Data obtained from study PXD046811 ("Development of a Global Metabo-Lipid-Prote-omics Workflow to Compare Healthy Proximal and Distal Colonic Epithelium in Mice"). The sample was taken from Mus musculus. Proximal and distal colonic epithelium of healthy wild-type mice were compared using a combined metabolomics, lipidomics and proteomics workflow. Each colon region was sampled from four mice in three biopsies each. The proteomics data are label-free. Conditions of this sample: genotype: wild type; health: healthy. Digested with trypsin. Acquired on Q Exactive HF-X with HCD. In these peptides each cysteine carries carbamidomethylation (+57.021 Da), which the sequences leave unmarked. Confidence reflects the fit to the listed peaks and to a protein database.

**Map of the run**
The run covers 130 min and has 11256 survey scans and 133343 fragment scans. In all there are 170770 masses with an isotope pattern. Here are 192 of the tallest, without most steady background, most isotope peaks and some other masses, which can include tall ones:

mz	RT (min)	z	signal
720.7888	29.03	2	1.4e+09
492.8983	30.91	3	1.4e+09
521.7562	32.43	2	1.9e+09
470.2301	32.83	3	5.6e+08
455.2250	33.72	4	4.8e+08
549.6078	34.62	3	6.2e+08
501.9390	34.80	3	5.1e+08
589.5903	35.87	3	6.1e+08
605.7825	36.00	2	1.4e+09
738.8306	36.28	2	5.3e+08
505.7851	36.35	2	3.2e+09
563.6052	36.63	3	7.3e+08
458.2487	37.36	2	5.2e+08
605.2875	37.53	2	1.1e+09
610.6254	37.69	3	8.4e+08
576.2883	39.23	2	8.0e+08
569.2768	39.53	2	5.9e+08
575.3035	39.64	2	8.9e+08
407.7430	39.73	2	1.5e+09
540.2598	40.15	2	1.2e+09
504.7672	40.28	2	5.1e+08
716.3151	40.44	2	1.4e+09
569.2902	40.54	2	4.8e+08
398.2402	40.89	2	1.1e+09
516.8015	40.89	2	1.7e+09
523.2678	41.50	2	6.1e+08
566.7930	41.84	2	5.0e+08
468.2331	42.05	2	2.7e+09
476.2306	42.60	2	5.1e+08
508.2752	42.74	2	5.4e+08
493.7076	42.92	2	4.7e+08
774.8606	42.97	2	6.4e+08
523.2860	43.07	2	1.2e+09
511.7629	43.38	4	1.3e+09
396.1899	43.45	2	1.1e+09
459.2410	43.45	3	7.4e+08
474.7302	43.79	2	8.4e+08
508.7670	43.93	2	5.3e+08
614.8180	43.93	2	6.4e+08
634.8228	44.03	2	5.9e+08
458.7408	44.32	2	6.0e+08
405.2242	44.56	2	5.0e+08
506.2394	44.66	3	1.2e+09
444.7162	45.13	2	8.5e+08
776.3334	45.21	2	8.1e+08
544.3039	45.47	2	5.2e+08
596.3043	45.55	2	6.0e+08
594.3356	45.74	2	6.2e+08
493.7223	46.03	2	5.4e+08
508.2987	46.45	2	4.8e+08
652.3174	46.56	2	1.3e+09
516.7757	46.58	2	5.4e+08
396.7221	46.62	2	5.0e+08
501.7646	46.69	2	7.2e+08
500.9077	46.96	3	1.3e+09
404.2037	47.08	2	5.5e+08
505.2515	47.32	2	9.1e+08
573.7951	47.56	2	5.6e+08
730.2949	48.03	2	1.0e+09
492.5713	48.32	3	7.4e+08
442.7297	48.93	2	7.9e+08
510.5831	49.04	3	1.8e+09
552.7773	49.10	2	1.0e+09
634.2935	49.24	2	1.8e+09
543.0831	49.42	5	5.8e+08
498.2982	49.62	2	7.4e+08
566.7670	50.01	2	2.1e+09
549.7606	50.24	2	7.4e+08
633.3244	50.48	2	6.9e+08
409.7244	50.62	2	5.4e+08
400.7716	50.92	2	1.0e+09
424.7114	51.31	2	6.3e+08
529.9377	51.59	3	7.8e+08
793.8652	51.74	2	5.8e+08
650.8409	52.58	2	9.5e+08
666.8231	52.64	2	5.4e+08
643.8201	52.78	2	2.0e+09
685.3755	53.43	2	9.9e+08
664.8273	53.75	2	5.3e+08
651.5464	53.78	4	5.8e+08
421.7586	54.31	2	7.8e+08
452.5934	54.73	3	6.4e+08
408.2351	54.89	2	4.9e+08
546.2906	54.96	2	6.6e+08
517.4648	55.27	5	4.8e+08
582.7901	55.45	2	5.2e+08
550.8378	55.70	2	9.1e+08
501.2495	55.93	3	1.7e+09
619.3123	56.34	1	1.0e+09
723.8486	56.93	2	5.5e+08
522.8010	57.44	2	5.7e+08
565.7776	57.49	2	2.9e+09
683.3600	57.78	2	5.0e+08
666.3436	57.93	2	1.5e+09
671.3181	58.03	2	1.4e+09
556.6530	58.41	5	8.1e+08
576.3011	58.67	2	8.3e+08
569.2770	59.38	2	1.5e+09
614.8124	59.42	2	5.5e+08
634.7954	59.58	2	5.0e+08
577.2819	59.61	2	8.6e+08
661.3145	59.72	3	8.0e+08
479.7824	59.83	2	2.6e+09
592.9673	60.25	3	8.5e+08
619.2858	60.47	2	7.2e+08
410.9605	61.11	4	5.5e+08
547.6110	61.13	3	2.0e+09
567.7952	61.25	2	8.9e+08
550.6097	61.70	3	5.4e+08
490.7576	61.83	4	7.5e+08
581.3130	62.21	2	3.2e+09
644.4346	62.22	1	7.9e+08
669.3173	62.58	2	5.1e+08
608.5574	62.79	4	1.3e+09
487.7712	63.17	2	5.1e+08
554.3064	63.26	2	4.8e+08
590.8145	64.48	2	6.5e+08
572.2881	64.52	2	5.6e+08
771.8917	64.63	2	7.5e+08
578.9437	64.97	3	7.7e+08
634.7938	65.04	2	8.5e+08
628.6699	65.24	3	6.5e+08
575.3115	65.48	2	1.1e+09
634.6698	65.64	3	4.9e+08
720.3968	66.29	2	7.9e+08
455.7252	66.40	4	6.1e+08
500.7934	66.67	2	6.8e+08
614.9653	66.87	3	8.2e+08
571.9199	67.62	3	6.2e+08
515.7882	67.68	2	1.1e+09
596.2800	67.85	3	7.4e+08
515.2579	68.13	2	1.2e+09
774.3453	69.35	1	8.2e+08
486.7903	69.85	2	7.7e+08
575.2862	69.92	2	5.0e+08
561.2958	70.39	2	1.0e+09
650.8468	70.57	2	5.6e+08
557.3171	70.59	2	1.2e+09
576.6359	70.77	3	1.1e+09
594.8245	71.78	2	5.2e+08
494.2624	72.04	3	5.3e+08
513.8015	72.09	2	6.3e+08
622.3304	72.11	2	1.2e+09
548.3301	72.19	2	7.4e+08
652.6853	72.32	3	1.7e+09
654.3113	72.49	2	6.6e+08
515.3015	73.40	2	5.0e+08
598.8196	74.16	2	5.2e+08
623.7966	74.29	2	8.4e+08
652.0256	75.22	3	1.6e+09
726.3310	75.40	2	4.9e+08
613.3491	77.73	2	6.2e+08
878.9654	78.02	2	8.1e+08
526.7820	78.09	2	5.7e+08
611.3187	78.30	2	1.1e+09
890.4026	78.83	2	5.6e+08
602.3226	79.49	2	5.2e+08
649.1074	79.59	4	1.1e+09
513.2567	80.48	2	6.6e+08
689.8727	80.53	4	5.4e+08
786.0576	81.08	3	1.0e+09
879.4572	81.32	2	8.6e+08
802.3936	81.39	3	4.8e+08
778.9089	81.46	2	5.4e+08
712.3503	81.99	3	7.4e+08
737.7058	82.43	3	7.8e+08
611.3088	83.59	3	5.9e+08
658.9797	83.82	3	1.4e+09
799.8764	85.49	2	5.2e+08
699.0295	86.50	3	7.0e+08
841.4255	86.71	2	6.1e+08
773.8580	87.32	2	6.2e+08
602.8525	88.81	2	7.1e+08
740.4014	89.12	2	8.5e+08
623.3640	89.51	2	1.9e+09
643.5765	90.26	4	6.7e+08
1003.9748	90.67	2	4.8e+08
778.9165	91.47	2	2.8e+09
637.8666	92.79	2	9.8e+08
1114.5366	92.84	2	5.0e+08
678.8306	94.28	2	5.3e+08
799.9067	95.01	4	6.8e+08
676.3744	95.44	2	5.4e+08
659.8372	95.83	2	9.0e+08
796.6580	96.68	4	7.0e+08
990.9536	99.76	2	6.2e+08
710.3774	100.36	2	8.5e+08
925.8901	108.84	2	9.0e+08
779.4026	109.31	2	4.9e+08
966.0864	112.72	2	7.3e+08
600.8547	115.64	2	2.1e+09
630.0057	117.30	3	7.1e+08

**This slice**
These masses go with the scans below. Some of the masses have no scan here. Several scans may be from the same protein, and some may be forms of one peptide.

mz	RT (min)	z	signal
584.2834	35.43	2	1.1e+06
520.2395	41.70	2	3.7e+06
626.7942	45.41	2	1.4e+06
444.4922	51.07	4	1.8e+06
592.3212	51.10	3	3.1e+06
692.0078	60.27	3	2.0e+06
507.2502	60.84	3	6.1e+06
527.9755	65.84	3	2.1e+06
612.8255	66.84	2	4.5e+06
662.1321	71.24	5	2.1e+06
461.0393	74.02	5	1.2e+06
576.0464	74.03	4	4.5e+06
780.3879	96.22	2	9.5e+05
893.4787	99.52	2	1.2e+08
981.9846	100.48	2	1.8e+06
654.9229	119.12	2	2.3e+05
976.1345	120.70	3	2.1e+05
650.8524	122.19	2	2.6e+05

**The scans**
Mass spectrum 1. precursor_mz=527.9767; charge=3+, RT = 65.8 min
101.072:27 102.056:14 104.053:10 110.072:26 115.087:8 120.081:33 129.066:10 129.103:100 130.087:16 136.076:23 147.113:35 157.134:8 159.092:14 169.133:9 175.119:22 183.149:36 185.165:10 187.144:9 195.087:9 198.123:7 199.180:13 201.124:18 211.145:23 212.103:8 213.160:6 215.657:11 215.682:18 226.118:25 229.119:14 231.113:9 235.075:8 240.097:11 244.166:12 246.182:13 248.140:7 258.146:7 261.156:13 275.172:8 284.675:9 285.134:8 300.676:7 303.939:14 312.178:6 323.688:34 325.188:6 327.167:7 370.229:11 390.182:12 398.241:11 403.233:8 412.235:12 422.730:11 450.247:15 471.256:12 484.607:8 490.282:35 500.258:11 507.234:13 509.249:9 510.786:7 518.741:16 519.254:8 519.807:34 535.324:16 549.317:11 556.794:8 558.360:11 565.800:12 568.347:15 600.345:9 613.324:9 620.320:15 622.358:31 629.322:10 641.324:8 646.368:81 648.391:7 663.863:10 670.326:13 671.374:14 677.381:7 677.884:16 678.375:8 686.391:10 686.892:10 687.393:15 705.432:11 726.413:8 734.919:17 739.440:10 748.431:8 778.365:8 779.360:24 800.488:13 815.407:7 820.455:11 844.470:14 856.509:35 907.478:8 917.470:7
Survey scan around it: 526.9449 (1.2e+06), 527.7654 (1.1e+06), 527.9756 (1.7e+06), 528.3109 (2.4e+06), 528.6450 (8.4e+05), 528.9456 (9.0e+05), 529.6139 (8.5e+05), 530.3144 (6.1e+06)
Sequence: LPQTGTKPLPVFQR
Confidence: 99%
Source protein: Nesprin-2 (Syne2, Q6ZWQ0)
Assigned peaks:
101.072 → Imm-Q
120.081 → Imm-F
175.119 → y1
183.149 → a2
211.145 → b2
323.688 → y5^2
327.167 → int PQT
403.233 → b8-18^2
412.235 → b8^2
450.247 → y3
490.282 → y13^3
549.317 → y4
622.358 → y11^2
646.368 → y5
677.381 → y12-18^2
677.884 → y12-17^2
686.391 → y12^2
686.892 → y12^2 M+1
687.393 → y12^2 M+2
726.413 → b7
734.919 → y13^2
856.509 → y7

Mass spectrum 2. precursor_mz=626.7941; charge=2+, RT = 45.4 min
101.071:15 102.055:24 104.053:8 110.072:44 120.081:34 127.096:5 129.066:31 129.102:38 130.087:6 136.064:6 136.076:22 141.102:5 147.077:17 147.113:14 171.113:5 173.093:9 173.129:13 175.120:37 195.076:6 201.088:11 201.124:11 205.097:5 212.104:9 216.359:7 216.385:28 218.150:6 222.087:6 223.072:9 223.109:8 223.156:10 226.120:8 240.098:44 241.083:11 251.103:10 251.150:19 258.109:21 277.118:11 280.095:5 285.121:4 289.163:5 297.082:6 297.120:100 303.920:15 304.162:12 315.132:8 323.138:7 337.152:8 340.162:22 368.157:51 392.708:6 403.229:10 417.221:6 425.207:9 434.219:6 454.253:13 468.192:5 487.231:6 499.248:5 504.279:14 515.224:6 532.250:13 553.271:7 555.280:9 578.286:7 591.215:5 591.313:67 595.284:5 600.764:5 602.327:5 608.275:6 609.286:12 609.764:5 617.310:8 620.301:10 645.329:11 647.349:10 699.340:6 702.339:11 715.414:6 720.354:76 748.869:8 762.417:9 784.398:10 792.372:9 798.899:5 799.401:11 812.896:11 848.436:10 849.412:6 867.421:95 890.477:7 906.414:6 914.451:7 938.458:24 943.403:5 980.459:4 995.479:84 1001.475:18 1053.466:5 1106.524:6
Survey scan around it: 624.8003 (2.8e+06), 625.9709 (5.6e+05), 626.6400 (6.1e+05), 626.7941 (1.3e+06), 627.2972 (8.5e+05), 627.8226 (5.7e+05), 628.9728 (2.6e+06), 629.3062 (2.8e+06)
Sequence: EQGAFESTVER
Confidence: 99%
Source protein: Nesprin-2 (Syne2, Q6ZWQ0)
Assigned peaks:
101.071 → Imm-Q
102.055 → a1
120.081 → Imm-F
129.066 → int GA
173.129 → int TV-28
175.120 → y1
201.124 → int TV
240.098 → b2-18
241.083 → b2-17
258.109 → b2
277.118 → int FE
297.120 → b3-18
304.162 → y2
315.132 → b3
368.157 → b4-18
403.229 → y3
425.207 → y7-18^2
434.219 → y7^2
504.279 → y4
515.224 → b5-18
553.271 → y10-18^2
591.313 → y5
702.339 → y6-18
720.354 → y6
849.412 → y7-18
867.421 → y7
938.458 → y8
995.479 → y9
1106.524 → y10-17
Probable second peptide in the scan: EAFNM(+15.99)IDQNR, charge 2, m/z 627.28; its peaks: b2 201.088, y2 289.163, y3 417.221, y4 532.250, y5 645.329, y6 792.372, y7 906.414

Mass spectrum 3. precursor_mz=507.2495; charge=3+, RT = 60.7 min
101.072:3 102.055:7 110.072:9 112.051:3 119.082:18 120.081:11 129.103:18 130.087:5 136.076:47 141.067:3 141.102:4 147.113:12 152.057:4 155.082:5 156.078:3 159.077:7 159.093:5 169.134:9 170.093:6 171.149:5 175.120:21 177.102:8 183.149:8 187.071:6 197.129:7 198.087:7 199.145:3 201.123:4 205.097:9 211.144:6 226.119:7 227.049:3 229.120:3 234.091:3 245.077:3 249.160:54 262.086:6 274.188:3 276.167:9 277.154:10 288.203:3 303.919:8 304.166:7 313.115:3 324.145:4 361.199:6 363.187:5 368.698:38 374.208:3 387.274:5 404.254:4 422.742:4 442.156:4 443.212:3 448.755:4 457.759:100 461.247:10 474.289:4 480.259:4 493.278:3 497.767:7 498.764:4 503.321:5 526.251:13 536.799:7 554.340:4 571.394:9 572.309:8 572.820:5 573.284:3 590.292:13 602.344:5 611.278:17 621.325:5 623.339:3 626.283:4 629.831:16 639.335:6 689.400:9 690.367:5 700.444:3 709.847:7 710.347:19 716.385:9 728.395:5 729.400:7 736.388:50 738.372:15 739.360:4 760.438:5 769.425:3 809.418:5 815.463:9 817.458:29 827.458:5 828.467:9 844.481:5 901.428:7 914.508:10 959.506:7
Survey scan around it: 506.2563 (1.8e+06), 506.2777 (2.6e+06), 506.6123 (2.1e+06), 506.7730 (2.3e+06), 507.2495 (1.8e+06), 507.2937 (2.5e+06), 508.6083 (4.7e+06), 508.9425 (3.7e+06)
Sequence: TCDALDKNQLWR
Confidence: 90%
Source protein: Polypeptide N-acetylgalactosaminyltransferase 4 (Galnt4, O08832)
Assigned peaks:
101.072 → Imm-Q
159.093 → Imm-W
175.120 → y1
234.091 → a2
262.086 → b2
361.199 → y2
422.742 → y6^2
480.259 → y7^2
536.799 → y8^2
602.344 → y4
629.831 → y10^2
709.847 → y11^2
716.385 → y5
827.458 → y6-17
844.481 → y6
959.506 → y7
Probable second peptide in the scan: VPGAWVGTVK, charge 2, m/z 507.30; its peaks: y1 147.113, b2 197.129, y4 404.254, y5 503.321, y6 689.400, y7 760.438, y8 817.458, y9 914.508

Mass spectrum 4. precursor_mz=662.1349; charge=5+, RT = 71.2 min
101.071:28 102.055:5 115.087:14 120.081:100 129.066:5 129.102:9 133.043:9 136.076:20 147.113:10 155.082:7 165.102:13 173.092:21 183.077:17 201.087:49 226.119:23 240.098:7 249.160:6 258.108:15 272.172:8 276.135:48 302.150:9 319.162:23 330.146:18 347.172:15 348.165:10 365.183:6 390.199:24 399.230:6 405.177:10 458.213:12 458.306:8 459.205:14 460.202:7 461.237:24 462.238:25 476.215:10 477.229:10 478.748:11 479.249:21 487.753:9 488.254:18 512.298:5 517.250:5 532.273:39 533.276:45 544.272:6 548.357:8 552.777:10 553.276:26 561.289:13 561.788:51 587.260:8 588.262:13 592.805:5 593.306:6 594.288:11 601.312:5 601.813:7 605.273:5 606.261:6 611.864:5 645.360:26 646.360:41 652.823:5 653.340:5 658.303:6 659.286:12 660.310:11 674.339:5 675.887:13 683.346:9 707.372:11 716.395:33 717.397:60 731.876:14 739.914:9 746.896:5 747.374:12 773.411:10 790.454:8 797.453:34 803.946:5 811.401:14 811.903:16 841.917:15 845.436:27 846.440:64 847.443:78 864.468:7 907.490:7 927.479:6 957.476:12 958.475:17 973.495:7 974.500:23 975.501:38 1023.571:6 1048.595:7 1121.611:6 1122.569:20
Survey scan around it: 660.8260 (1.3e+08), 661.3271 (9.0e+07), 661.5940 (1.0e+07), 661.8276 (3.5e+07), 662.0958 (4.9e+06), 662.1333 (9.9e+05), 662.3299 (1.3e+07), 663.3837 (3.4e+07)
Sequence: KGHVLFRPTVSQQQSCPTCSTSLLNGEFK
Confidence: 90%
Source protein: Inter-alpha-trypsin inhibitor heavy chain H1 (Itih1, Q61702)
Assigned peaks:
101.071 → Imm-Q
102.055 → Imm-E
120.081 → Imm-F
129.102 → y1-18
133.043 → Imm-C(cam)
147.113 → y1
462.238 → y4-18
594.288 → y5
611.864 → b11^2
675.887 → b12^2
707.372 → y6
739.914 → b13^2
803.946 → b14^2
907.490 → y8
927.479 → b16^2
Probable second peptide in the scan: EAFQEALAAAGDK, charge 2, m/z 660.82; its peaks: b2 201.087, y3 319.162, y4 390.199, y5 461.237, b4 476.215, y6 532.273, y7 645.360, y8 716.395, y9 845.436, y10 973.495

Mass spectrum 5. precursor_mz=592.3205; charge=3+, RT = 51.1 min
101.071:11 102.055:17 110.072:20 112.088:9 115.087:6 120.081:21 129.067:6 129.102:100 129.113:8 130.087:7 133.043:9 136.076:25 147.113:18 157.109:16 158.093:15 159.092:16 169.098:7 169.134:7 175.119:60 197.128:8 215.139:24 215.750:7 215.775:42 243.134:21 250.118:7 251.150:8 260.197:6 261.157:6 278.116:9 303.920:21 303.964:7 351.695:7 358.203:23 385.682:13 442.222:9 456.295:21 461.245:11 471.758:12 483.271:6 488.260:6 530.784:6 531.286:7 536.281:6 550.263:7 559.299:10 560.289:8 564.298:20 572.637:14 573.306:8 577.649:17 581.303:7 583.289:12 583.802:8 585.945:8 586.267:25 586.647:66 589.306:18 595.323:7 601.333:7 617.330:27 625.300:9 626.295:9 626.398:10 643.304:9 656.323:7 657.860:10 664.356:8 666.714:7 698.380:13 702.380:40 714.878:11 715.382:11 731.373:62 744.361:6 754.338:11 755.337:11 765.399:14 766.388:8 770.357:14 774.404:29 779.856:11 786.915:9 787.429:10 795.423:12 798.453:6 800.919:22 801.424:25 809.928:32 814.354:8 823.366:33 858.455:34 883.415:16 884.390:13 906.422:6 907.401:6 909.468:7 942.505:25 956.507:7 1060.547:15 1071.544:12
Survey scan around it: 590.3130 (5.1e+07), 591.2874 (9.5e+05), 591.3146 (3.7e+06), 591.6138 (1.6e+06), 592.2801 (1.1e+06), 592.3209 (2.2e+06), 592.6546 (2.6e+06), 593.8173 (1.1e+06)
Sequence: RAPYARPNFLQNTAR
Confidence: 99%
Source protein: Polypeptide N-acetylgalactosaminyltransferase 4 (Galnt4, O08832)
Assigned peaks:
101.071 → Imm-Q
112.088 → Imm-R-17
120.081 → Imm-F
129.113 → a1
136.076 → Imm-Y
157.109 → y1-18
158.093 → y1-17
175.119 → y1
351.695 → y6^2
358.203 → b6^2
461.245 → y4
488.260 → b4
530.784 → y9^2
531.286 → y9^2 M+1
559.299 → b5
586.647 → precursor-17^3
589.306 → y5
657.860 → b11^2
698.380 → b6-17
702.380 → y6
714.878 → b12^2
715.382 → b12^2 M+1
765.399 → b13^2
774.404 → y13^2
795.423 → b7-17
800.919 → b14^2
801.424 → y14-17^2
809.928 → y14^2
909.468 → b8-17
1060.547 → y9

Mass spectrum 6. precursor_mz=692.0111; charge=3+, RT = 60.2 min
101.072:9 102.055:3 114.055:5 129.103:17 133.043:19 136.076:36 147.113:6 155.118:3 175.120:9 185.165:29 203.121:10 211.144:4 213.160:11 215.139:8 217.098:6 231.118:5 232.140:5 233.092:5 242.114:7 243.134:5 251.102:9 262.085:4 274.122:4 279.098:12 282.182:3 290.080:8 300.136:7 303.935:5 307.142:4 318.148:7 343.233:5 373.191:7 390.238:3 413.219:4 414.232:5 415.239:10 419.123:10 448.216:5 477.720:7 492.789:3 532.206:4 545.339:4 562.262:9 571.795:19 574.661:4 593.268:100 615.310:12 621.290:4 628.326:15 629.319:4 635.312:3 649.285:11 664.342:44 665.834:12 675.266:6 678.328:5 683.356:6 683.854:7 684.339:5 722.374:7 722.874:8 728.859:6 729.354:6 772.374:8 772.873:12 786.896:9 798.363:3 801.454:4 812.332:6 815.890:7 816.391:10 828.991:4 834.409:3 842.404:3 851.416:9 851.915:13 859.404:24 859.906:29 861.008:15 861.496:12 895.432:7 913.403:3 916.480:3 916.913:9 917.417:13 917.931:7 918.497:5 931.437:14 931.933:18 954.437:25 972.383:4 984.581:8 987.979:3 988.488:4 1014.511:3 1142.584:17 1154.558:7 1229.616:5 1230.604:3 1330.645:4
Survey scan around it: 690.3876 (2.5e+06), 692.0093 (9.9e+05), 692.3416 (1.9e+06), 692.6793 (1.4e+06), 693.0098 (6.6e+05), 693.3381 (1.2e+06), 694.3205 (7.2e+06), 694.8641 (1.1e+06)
Sequence: VLCEELTSPEDQQELKR
Confidence: 99%
Source protein: Nesprin-2 (Syne2, Q6ZWQ0)
Assigned peaks:
101.072 → Imm-Q
102.055 → Imm-E
133.043 → Imm-C(cam)
175.120 → y1
185.165 → a2
213.160 → b2
373.191 → b3
545.339 → y4
571.795 → y9^2
615.310 → y10^2
621.290 → y15^3
665.834 → y11^2
722.374 → y12^2
722.874 → y12^2 M+1
786.896 → y13^2
801.454 → y6
842.404 → y14-18^2
851.416 → y14^2
851.915 → y14^2 M+1
916.480 → y7
931.437 → y15^2
931.933 → y15^2 M+1
987.979 → y16^2
988.488 → y16^2 M+1
1142.584 → y9
1229.616 → y10
1330.645 → y11

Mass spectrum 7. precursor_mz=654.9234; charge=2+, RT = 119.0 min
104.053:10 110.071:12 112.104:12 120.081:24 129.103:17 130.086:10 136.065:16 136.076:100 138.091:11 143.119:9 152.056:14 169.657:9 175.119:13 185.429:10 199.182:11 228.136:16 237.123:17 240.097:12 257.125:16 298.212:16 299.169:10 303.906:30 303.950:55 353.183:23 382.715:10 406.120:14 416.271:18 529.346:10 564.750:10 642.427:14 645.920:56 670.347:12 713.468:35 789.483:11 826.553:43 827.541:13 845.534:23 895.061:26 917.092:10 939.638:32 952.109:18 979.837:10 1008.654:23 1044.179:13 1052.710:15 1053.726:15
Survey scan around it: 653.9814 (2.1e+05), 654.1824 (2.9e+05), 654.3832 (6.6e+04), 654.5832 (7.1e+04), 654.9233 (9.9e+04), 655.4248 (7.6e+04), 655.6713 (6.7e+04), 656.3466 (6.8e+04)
Sequence: QQLLLALLLQR
Confidence: 99%
Source protein: Nesprin-2 (Syne2, Q6ZWQ0)
Assigned peaks:
175.119 → y1
240.097 → b2-17
257.125 → b2
298.212 → int LLA
353.183 → b3-17
529.346 → y4
642.427 → y5
645.920 → precursor-18^2
713.468 → y6
826.553 → y7
939.638 → y8

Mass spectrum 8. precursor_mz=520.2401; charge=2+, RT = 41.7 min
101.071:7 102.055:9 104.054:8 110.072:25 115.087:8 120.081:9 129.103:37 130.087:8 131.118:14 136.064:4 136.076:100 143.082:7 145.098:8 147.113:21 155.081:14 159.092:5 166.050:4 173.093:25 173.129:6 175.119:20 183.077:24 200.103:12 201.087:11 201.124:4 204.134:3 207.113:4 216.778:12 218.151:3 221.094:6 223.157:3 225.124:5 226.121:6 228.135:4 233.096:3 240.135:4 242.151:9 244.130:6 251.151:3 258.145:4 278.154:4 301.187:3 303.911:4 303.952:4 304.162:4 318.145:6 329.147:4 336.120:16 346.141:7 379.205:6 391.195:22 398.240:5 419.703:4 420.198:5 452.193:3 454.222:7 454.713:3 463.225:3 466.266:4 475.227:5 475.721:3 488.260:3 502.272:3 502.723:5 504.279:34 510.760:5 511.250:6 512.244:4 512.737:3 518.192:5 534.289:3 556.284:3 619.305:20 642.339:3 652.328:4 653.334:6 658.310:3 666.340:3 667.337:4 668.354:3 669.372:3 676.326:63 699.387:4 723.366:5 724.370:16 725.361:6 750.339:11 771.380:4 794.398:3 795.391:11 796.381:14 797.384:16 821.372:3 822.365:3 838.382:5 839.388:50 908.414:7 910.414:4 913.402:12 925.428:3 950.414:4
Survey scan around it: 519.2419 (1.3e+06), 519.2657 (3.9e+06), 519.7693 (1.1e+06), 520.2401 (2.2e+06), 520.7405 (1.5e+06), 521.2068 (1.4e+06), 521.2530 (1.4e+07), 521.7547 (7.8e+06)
Sequence: EAYGDLSER
Confidence: 99%
Source protein: Polypeptide N-acetylgalactosaminyltransferase 4 (Galnt4, O08832)
Assigned peaks:
102.055 → a1
136.076 → Imm-Y
173.093 → a2
173.129 → int LS-28
175.119 → y1
183.077 → b2-18
201.087 → b2
201.124 → int LS
221.094 → int YG
244.130 → y4-17^2
304.162 → y2
336.120 → int YGD
346.141 → b3-18
391.195 → y3
420.198 → y7^2
504.279 → y4
518.192 → b5-18
619.305 → y5
658.310 → y6-18
676.326 → y6
821.372 → y7-18
822.365 → y7-17
839.388 → y7

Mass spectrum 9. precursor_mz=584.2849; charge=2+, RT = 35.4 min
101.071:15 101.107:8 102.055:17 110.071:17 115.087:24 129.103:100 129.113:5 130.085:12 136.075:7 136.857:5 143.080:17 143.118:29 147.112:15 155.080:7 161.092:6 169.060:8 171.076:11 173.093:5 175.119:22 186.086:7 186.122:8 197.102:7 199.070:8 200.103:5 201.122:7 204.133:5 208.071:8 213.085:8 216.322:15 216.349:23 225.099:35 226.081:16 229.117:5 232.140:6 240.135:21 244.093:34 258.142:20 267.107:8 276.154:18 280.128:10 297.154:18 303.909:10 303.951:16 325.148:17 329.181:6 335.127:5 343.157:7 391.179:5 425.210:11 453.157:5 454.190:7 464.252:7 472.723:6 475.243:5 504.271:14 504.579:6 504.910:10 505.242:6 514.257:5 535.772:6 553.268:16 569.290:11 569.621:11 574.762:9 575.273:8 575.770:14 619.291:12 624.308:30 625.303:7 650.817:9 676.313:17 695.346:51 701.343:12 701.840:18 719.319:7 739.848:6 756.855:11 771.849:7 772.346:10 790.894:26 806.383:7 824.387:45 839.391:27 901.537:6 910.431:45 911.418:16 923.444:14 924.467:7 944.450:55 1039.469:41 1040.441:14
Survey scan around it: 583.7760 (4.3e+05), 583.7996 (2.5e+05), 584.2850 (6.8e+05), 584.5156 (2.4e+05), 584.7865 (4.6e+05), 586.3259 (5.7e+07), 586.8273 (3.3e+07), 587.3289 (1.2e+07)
Against scan 8, the neutral mass is about 128.09 Da heavier. Shared peaks include scan 8's y1, y4, y6 and y7. Shifted by that mass: scan 8's b2 to 329.181 (b3 here).
Sequence: KEAYGDLSER
Confidence: 99%
Source protein: Polypeptide N-acetylgalactosaminyltransferase 4 (Galnt4, O08832)
Assigned peaks:
101.107 → a1
102.055 → Imm-E
129.113 → Imm-R
136.075 → Imm-Y
175.119 → y1
240.135 → b2-18
258.142 → b2
329.181 → b3
504.271 → y4
575.273 → precursor-18^2
575.770 → precursor-17^2
676.313 → y6
839.391 → y7
910.431 → y8
1039.469 → y9

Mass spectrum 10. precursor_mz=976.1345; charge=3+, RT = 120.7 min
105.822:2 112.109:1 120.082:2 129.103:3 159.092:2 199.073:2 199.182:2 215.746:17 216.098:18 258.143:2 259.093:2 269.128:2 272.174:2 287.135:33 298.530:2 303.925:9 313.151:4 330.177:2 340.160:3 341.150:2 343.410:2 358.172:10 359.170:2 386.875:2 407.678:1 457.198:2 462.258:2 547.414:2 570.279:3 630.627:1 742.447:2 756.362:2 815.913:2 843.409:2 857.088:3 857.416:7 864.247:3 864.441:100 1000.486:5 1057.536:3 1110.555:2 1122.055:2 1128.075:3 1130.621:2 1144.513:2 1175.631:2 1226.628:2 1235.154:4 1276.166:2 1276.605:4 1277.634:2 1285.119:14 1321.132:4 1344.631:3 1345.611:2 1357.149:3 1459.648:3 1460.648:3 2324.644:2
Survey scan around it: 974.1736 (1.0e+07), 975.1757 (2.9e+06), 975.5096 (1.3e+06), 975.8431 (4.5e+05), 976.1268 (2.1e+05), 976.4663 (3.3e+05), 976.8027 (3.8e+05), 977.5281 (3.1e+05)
Sequence: TNAAPTEELWQLLDSLCQHQESVEK
Confidence: 90%
Source protein: Nesprin-2 (Syne2, Q6ZWQ0)
Assigned peaks:
129.103 → y1-18
159.092 → Imm-W
199.073 → b2-17
216.098 → b2
258.143 → y2-18
269.128 → b3-18
287.135 → b3
330.177 → a4
340.160 → b4-18
341.150 → b4-17
358.172 → b4
457.198 → int PTEE
462.258 → y4
570.279 → int PTEEL
756.362 → int PTEELW
843.409 → y14^2
1000.486 → y16^2
1144.513 → y9
1276.605 → b22^2
1285.119 → y21^2
1344.631 → y11
1459.648 → y12
1460.648 → y12 M+1

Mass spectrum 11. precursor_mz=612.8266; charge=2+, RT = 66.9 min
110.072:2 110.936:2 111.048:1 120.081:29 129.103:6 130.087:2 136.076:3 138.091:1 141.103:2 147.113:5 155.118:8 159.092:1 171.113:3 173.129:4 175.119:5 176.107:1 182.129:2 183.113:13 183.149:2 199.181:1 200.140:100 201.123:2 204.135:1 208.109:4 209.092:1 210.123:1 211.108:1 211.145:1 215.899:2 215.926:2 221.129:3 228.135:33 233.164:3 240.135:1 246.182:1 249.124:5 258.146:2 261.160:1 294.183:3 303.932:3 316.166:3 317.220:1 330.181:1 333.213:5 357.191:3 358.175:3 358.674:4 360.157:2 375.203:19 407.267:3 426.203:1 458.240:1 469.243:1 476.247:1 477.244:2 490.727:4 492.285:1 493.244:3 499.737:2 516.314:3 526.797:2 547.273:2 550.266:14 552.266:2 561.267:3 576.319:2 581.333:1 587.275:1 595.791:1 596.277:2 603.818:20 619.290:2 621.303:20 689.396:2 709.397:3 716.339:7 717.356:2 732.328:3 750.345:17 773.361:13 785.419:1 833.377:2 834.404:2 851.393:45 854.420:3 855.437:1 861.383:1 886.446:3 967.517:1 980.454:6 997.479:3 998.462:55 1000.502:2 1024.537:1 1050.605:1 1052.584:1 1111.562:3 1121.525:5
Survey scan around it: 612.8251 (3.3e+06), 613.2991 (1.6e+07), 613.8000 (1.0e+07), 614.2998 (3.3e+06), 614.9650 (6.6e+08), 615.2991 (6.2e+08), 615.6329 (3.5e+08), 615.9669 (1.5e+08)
Sequence: IGSLDSATYLGK
Confidence: 90%
Source protein: Nesprin-2 (Syne2, Q6ZWQ0)
Assigned peaks:
129.103 → y1-18
130.087 → y1-17
136.076 → Imm-Y
147.113 → y1
171.113 → b2
204.135 → y2
240.135 → b3-18
258.146 → b3
317.220 → y3
547.273 → y11-18^2
581.333 → y5
603.818 → precursor-18^2
854.420 → y8
967.517 → y9
1111.562 → y11
Probable second peptide in the scan: NLFTEAGCSVK, charge 2, m/z 613.30; its peaks: b2 228.135, y2 246.182, y3 333.213, b3 375.203, y4 493.244, y5 550.266, y6 621.303, y7 750.345, y8 851.393, y9 998.462

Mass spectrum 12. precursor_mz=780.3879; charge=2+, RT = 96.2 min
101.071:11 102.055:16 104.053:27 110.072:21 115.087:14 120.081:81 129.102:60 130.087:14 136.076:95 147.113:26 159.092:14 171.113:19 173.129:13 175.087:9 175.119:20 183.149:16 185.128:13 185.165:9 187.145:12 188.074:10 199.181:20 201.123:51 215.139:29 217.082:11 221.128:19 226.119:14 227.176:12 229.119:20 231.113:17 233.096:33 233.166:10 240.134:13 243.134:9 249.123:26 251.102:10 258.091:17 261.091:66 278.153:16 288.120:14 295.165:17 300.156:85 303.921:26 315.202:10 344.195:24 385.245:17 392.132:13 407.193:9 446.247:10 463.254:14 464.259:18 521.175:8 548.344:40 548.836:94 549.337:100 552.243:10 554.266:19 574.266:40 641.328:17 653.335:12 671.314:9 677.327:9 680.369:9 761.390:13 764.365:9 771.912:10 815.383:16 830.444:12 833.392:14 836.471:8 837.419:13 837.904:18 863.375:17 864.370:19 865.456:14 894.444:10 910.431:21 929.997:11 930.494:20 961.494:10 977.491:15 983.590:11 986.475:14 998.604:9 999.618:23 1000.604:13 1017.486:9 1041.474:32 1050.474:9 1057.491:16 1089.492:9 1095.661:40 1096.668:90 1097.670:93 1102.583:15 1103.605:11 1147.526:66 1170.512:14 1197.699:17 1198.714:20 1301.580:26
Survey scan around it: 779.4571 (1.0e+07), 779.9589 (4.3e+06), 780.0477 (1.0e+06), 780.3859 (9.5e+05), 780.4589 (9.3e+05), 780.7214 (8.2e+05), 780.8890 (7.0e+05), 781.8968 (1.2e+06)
Sequence: LADLPCELQDMVR
Confidence: 90%
Source protein: Tight junction-associated protein 1 (Tjap1, Q9DCD5)
Assigned peaks:
101.071 → Imm-Q
102.055 → Imm-E
104.053 → Imm-M
175.119 → y1
185.128 → b2
300.156 → b3
574.266 → y9^2
894.444 → b8-18
1050.474 → y8
1147.526 → y9

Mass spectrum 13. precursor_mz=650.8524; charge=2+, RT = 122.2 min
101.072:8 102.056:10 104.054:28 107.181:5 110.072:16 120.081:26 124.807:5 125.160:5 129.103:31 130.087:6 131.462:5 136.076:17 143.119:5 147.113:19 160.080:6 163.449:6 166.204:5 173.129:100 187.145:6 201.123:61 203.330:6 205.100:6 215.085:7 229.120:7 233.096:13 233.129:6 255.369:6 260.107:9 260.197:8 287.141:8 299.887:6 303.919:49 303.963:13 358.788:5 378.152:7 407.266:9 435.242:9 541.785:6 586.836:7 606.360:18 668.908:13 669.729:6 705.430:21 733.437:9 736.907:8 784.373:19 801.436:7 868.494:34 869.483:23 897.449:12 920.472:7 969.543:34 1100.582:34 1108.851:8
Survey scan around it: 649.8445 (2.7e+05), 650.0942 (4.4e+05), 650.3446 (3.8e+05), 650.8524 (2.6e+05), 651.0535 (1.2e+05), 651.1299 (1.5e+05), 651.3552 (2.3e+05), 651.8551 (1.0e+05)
Sequence: SIMTYVAQFLK
Confidence: 99%
Source protein: Nesprin-2 (Syne2, Q6ZWQ0)
Assigned peaks:
101.072 → Imm-Q
104.054 → Imm-M
120.081 → Imm-F
129.103 → y1-18
130.087 → y1-17
136.076 → Imm-Y
147.113 → y1
173.129 → a2
201.123 → b2
205.100 → int MT-28
215.085 → int MT-18
233.096 → int MT
260.197 → y2
407.266 → y3
541.785 → y9-18^2
606.360 → y5
705.430 → y6
868.494 → y7
969.543 → y8
1100.582 → y9

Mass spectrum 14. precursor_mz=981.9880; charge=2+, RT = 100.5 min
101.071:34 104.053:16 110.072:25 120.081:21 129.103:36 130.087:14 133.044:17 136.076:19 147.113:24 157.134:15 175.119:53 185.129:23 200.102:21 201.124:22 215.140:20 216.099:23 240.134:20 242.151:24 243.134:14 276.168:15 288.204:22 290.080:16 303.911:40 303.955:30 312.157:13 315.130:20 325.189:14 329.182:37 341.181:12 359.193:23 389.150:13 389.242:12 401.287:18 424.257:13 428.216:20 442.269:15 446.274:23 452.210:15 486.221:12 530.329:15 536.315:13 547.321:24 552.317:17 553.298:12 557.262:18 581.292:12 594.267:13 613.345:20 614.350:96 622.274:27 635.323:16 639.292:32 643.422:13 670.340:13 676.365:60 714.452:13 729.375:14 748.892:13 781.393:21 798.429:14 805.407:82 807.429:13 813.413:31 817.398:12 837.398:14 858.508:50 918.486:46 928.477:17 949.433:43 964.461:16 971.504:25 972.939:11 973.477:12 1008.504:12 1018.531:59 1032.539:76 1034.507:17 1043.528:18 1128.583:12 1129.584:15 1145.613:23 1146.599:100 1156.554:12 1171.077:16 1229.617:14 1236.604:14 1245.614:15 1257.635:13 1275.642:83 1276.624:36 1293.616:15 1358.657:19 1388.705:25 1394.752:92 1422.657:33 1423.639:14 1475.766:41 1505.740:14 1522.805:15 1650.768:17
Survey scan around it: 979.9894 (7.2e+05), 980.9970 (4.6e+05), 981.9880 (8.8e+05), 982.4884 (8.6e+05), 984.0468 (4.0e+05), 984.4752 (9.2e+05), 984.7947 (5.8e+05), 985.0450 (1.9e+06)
Sequence: ASVTESLEQCGSALELLR
Confidence: 90%
Source protein: Nesprin-2 (Syne2, Q6ZWQ0)
Assigned peaks:
101.071 → Imm-Q
133.044 → Imm-C(cam)
175.119 → y1
216.099 → int GSA
240.134 → b3-18
288.204 → y2
329.182 → int GSAL
341.181 → b4-18
359.193 → b4
401.287 → y3
530.329 → y4
557.262 → b6-18
643.422 → y5
670.340 → b7-18
714.452 → y6
729.375 → y13-18^2
817.398 → b8
858.508 → y8
973.477 → precursor-17^2
1018.531 → y9
1128.583 → y10-18
1129.584 → y10-17
1146.599 → y10
1257.635 → y11-18
1275.642 → y11
1388.705 → y12
1475.766 → y13

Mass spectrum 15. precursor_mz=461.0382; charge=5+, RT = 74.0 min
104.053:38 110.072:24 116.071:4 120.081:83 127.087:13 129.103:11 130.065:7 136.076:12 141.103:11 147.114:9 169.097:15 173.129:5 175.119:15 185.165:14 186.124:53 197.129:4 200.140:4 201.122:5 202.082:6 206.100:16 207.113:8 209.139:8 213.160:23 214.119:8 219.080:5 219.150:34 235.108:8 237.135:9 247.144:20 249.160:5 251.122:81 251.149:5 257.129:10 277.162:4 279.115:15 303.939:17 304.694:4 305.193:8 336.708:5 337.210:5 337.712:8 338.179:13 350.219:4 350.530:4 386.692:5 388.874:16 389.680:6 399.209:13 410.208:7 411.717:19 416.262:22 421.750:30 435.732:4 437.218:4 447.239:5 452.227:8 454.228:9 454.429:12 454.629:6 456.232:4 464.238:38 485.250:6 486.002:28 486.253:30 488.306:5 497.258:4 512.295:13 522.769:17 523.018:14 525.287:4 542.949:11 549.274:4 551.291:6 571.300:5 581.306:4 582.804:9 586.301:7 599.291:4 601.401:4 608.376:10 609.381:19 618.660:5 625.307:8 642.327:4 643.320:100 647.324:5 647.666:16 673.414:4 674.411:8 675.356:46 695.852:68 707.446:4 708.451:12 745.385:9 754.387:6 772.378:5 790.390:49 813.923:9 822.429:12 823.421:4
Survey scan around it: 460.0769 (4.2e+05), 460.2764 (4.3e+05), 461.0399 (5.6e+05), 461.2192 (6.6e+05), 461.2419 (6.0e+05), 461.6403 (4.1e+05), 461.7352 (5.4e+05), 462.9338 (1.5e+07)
Sequence: NVFSNLHVPEDRPGWHGAIR
Confidence: 99%
Source protein: Polypeptide N-acetylgalactosaminyltransferase 4 (Galnt4, O08832)
Assigned peaks:
110.072 → Imm-H
120.081 → Imm-F
175.119 → y1
186.124 → a2
214.119 → b2
277.162 → y5^2
350.219 → int LHV
350.530 → y9^3
388.874 → y10^3
416.262 → y4
447.239 → y8^2
452.227 → int SNLH
456.232 → b8^2
464.238 → y12^3
497.258 → y13^3
525.287 → y9^2
542.949 → y14^3
582.804 → y10^2
618.660 → y16^3
647.324 → y11^2
647.666 → y17^3
675.356 → b6
695.852 → y12^2
745.385 → y13^2
813.923 → y14^2

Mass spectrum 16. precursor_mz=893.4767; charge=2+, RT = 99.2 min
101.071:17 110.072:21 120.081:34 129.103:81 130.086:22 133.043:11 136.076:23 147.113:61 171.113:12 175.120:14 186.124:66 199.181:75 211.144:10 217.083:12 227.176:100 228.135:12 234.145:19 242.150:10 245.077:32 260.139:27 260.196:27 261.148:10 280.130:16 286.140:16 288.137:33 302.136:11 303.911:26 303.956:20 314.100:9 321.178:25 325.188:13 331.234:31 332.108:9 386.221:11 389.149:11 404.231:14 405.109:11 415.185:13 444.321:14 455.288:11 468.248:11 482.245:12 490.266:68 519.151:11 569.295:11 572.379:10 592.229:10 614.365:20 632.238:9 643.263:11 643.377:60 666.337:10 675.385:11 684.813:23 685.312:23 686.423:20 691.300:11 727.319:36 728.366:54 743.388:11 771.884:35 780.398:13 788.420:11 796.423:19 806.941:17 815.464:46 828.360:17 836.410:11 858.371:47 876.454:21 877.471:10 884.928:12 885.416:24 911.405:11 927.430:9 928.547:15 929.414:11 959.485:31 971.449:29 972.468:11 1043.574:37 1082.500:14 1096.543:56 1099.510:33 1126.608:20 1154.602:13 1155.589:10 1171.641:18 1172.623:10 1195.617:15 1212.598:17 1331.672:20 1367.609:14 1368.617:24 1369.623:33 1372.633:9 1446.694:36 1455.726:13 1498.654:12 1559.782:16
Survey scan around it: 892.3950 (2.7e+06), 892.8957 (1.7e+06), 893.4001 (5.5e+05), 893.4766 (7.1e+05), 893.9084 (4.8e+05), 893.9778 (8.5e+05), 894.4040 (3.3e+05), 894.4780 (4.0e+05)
Sequence: LLLDCQDIENQLALK
Confidence: 99%
Source protein: Nesprin-2 (Syne2, Q6ZWQ0)
Assigned peaks:
101.071 → Imm-Q
129.103 → y1-18
130.086 → y1-17
133.043 → Imm-C(cam)
147.113 → y1
199.181 → a2
227.176 → b2
260.196 → y2
331.234 → y3
389.149 → int LDC
444.321 → y4
455.288 → b4
519.151 → int DCQD
572.379 → y5
666.337 → y11^2
686.423 → y6
743.388 → b6
771.884 → y13-17^2
780.398 → y13^2
815.464 → y7
928.547 → y8
1043.574 → y9
1154.602 → y10-17
1171.641 → y10
1331.672 → y11
1446.694 → y12
1455.726 → b12
1559.782 → y13
Probable second peptide in the scan: VADECIQIMGGMGFMK, charge 2, m/z 893.90; its peaks: b2 171.113, b3 286.140, b4 415.185, y4 482.245, y8 858.371, y9 971.449, y10 1099.510, y11 1212.598, y12 1372.633

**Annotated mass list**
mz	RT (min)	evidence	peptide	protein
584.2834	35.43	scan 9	KEAYGDLSER	Galnt4
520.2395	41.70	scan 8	EAYGDLSER	Galnt4
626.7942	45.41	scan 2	EQGAFESTVER	Syne2
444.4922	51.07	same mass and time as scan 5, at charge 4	RAPYARPNFLQNTAR	Galnt4
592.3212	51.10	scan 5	RAPYARPNFLQNTAR	Galnt4
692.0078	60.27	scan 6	VLCEELTSPEDQQELKR	Syne2
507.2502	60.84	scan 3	TCDALDKNQLWR	Galnt4
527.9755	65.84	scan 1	LPQTGTKPLPVFQR	Syne2
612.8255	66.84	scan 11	IGSLDSATYLGK	Syne2
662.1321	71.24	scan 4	KGHVLFRPTVSQQQSCPTCSTSLLNGEFK	Itih1
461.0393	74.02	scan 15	NVFSNLHVPEDRPGWHGAIR	Galnt4
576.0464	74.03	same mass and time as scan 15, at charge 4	NVFSNLHVPEDRPGWHGAIR	Galnt4
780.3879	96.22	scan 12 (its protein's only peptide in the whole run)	LADLPCELQDMVR	Tjap1 (rests on one peptide)
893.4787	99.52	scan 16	LLLDCQDIENQLALK	Syne2
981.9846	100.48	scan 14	ASVTESLEQCGSALELLR	Syne2
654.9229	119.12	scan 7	QQLLLALLLQR	Syne2
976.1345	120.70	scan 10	TNAAPTEELWQLLDSLCQHQESVEK	Syne2
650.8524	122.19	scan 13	SIMTYVAQFLK	Syne2

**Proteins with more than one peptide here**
- Scans 1, 2, 6, 7, 10, 11, 13, 14 and 16: 9 peptides of Nesprin-2 (Syne2, Q6ZWQ0). These scans cover residues 275-285, 997-1013, 1511-1528, 2538-2549, 3489-3524, 3946-3959, 4208-4218 and 5194-5208 of its 6874 residues.
- Scans 3, 5, 8, 9 and 15: 5 peptides of Polypeptide N-acetylgalactosaminyltransferase 4 (Galnt4, O08832). These scans cover residues 367-381, 403-412, 430-449 and 564-575 of its 578 residues.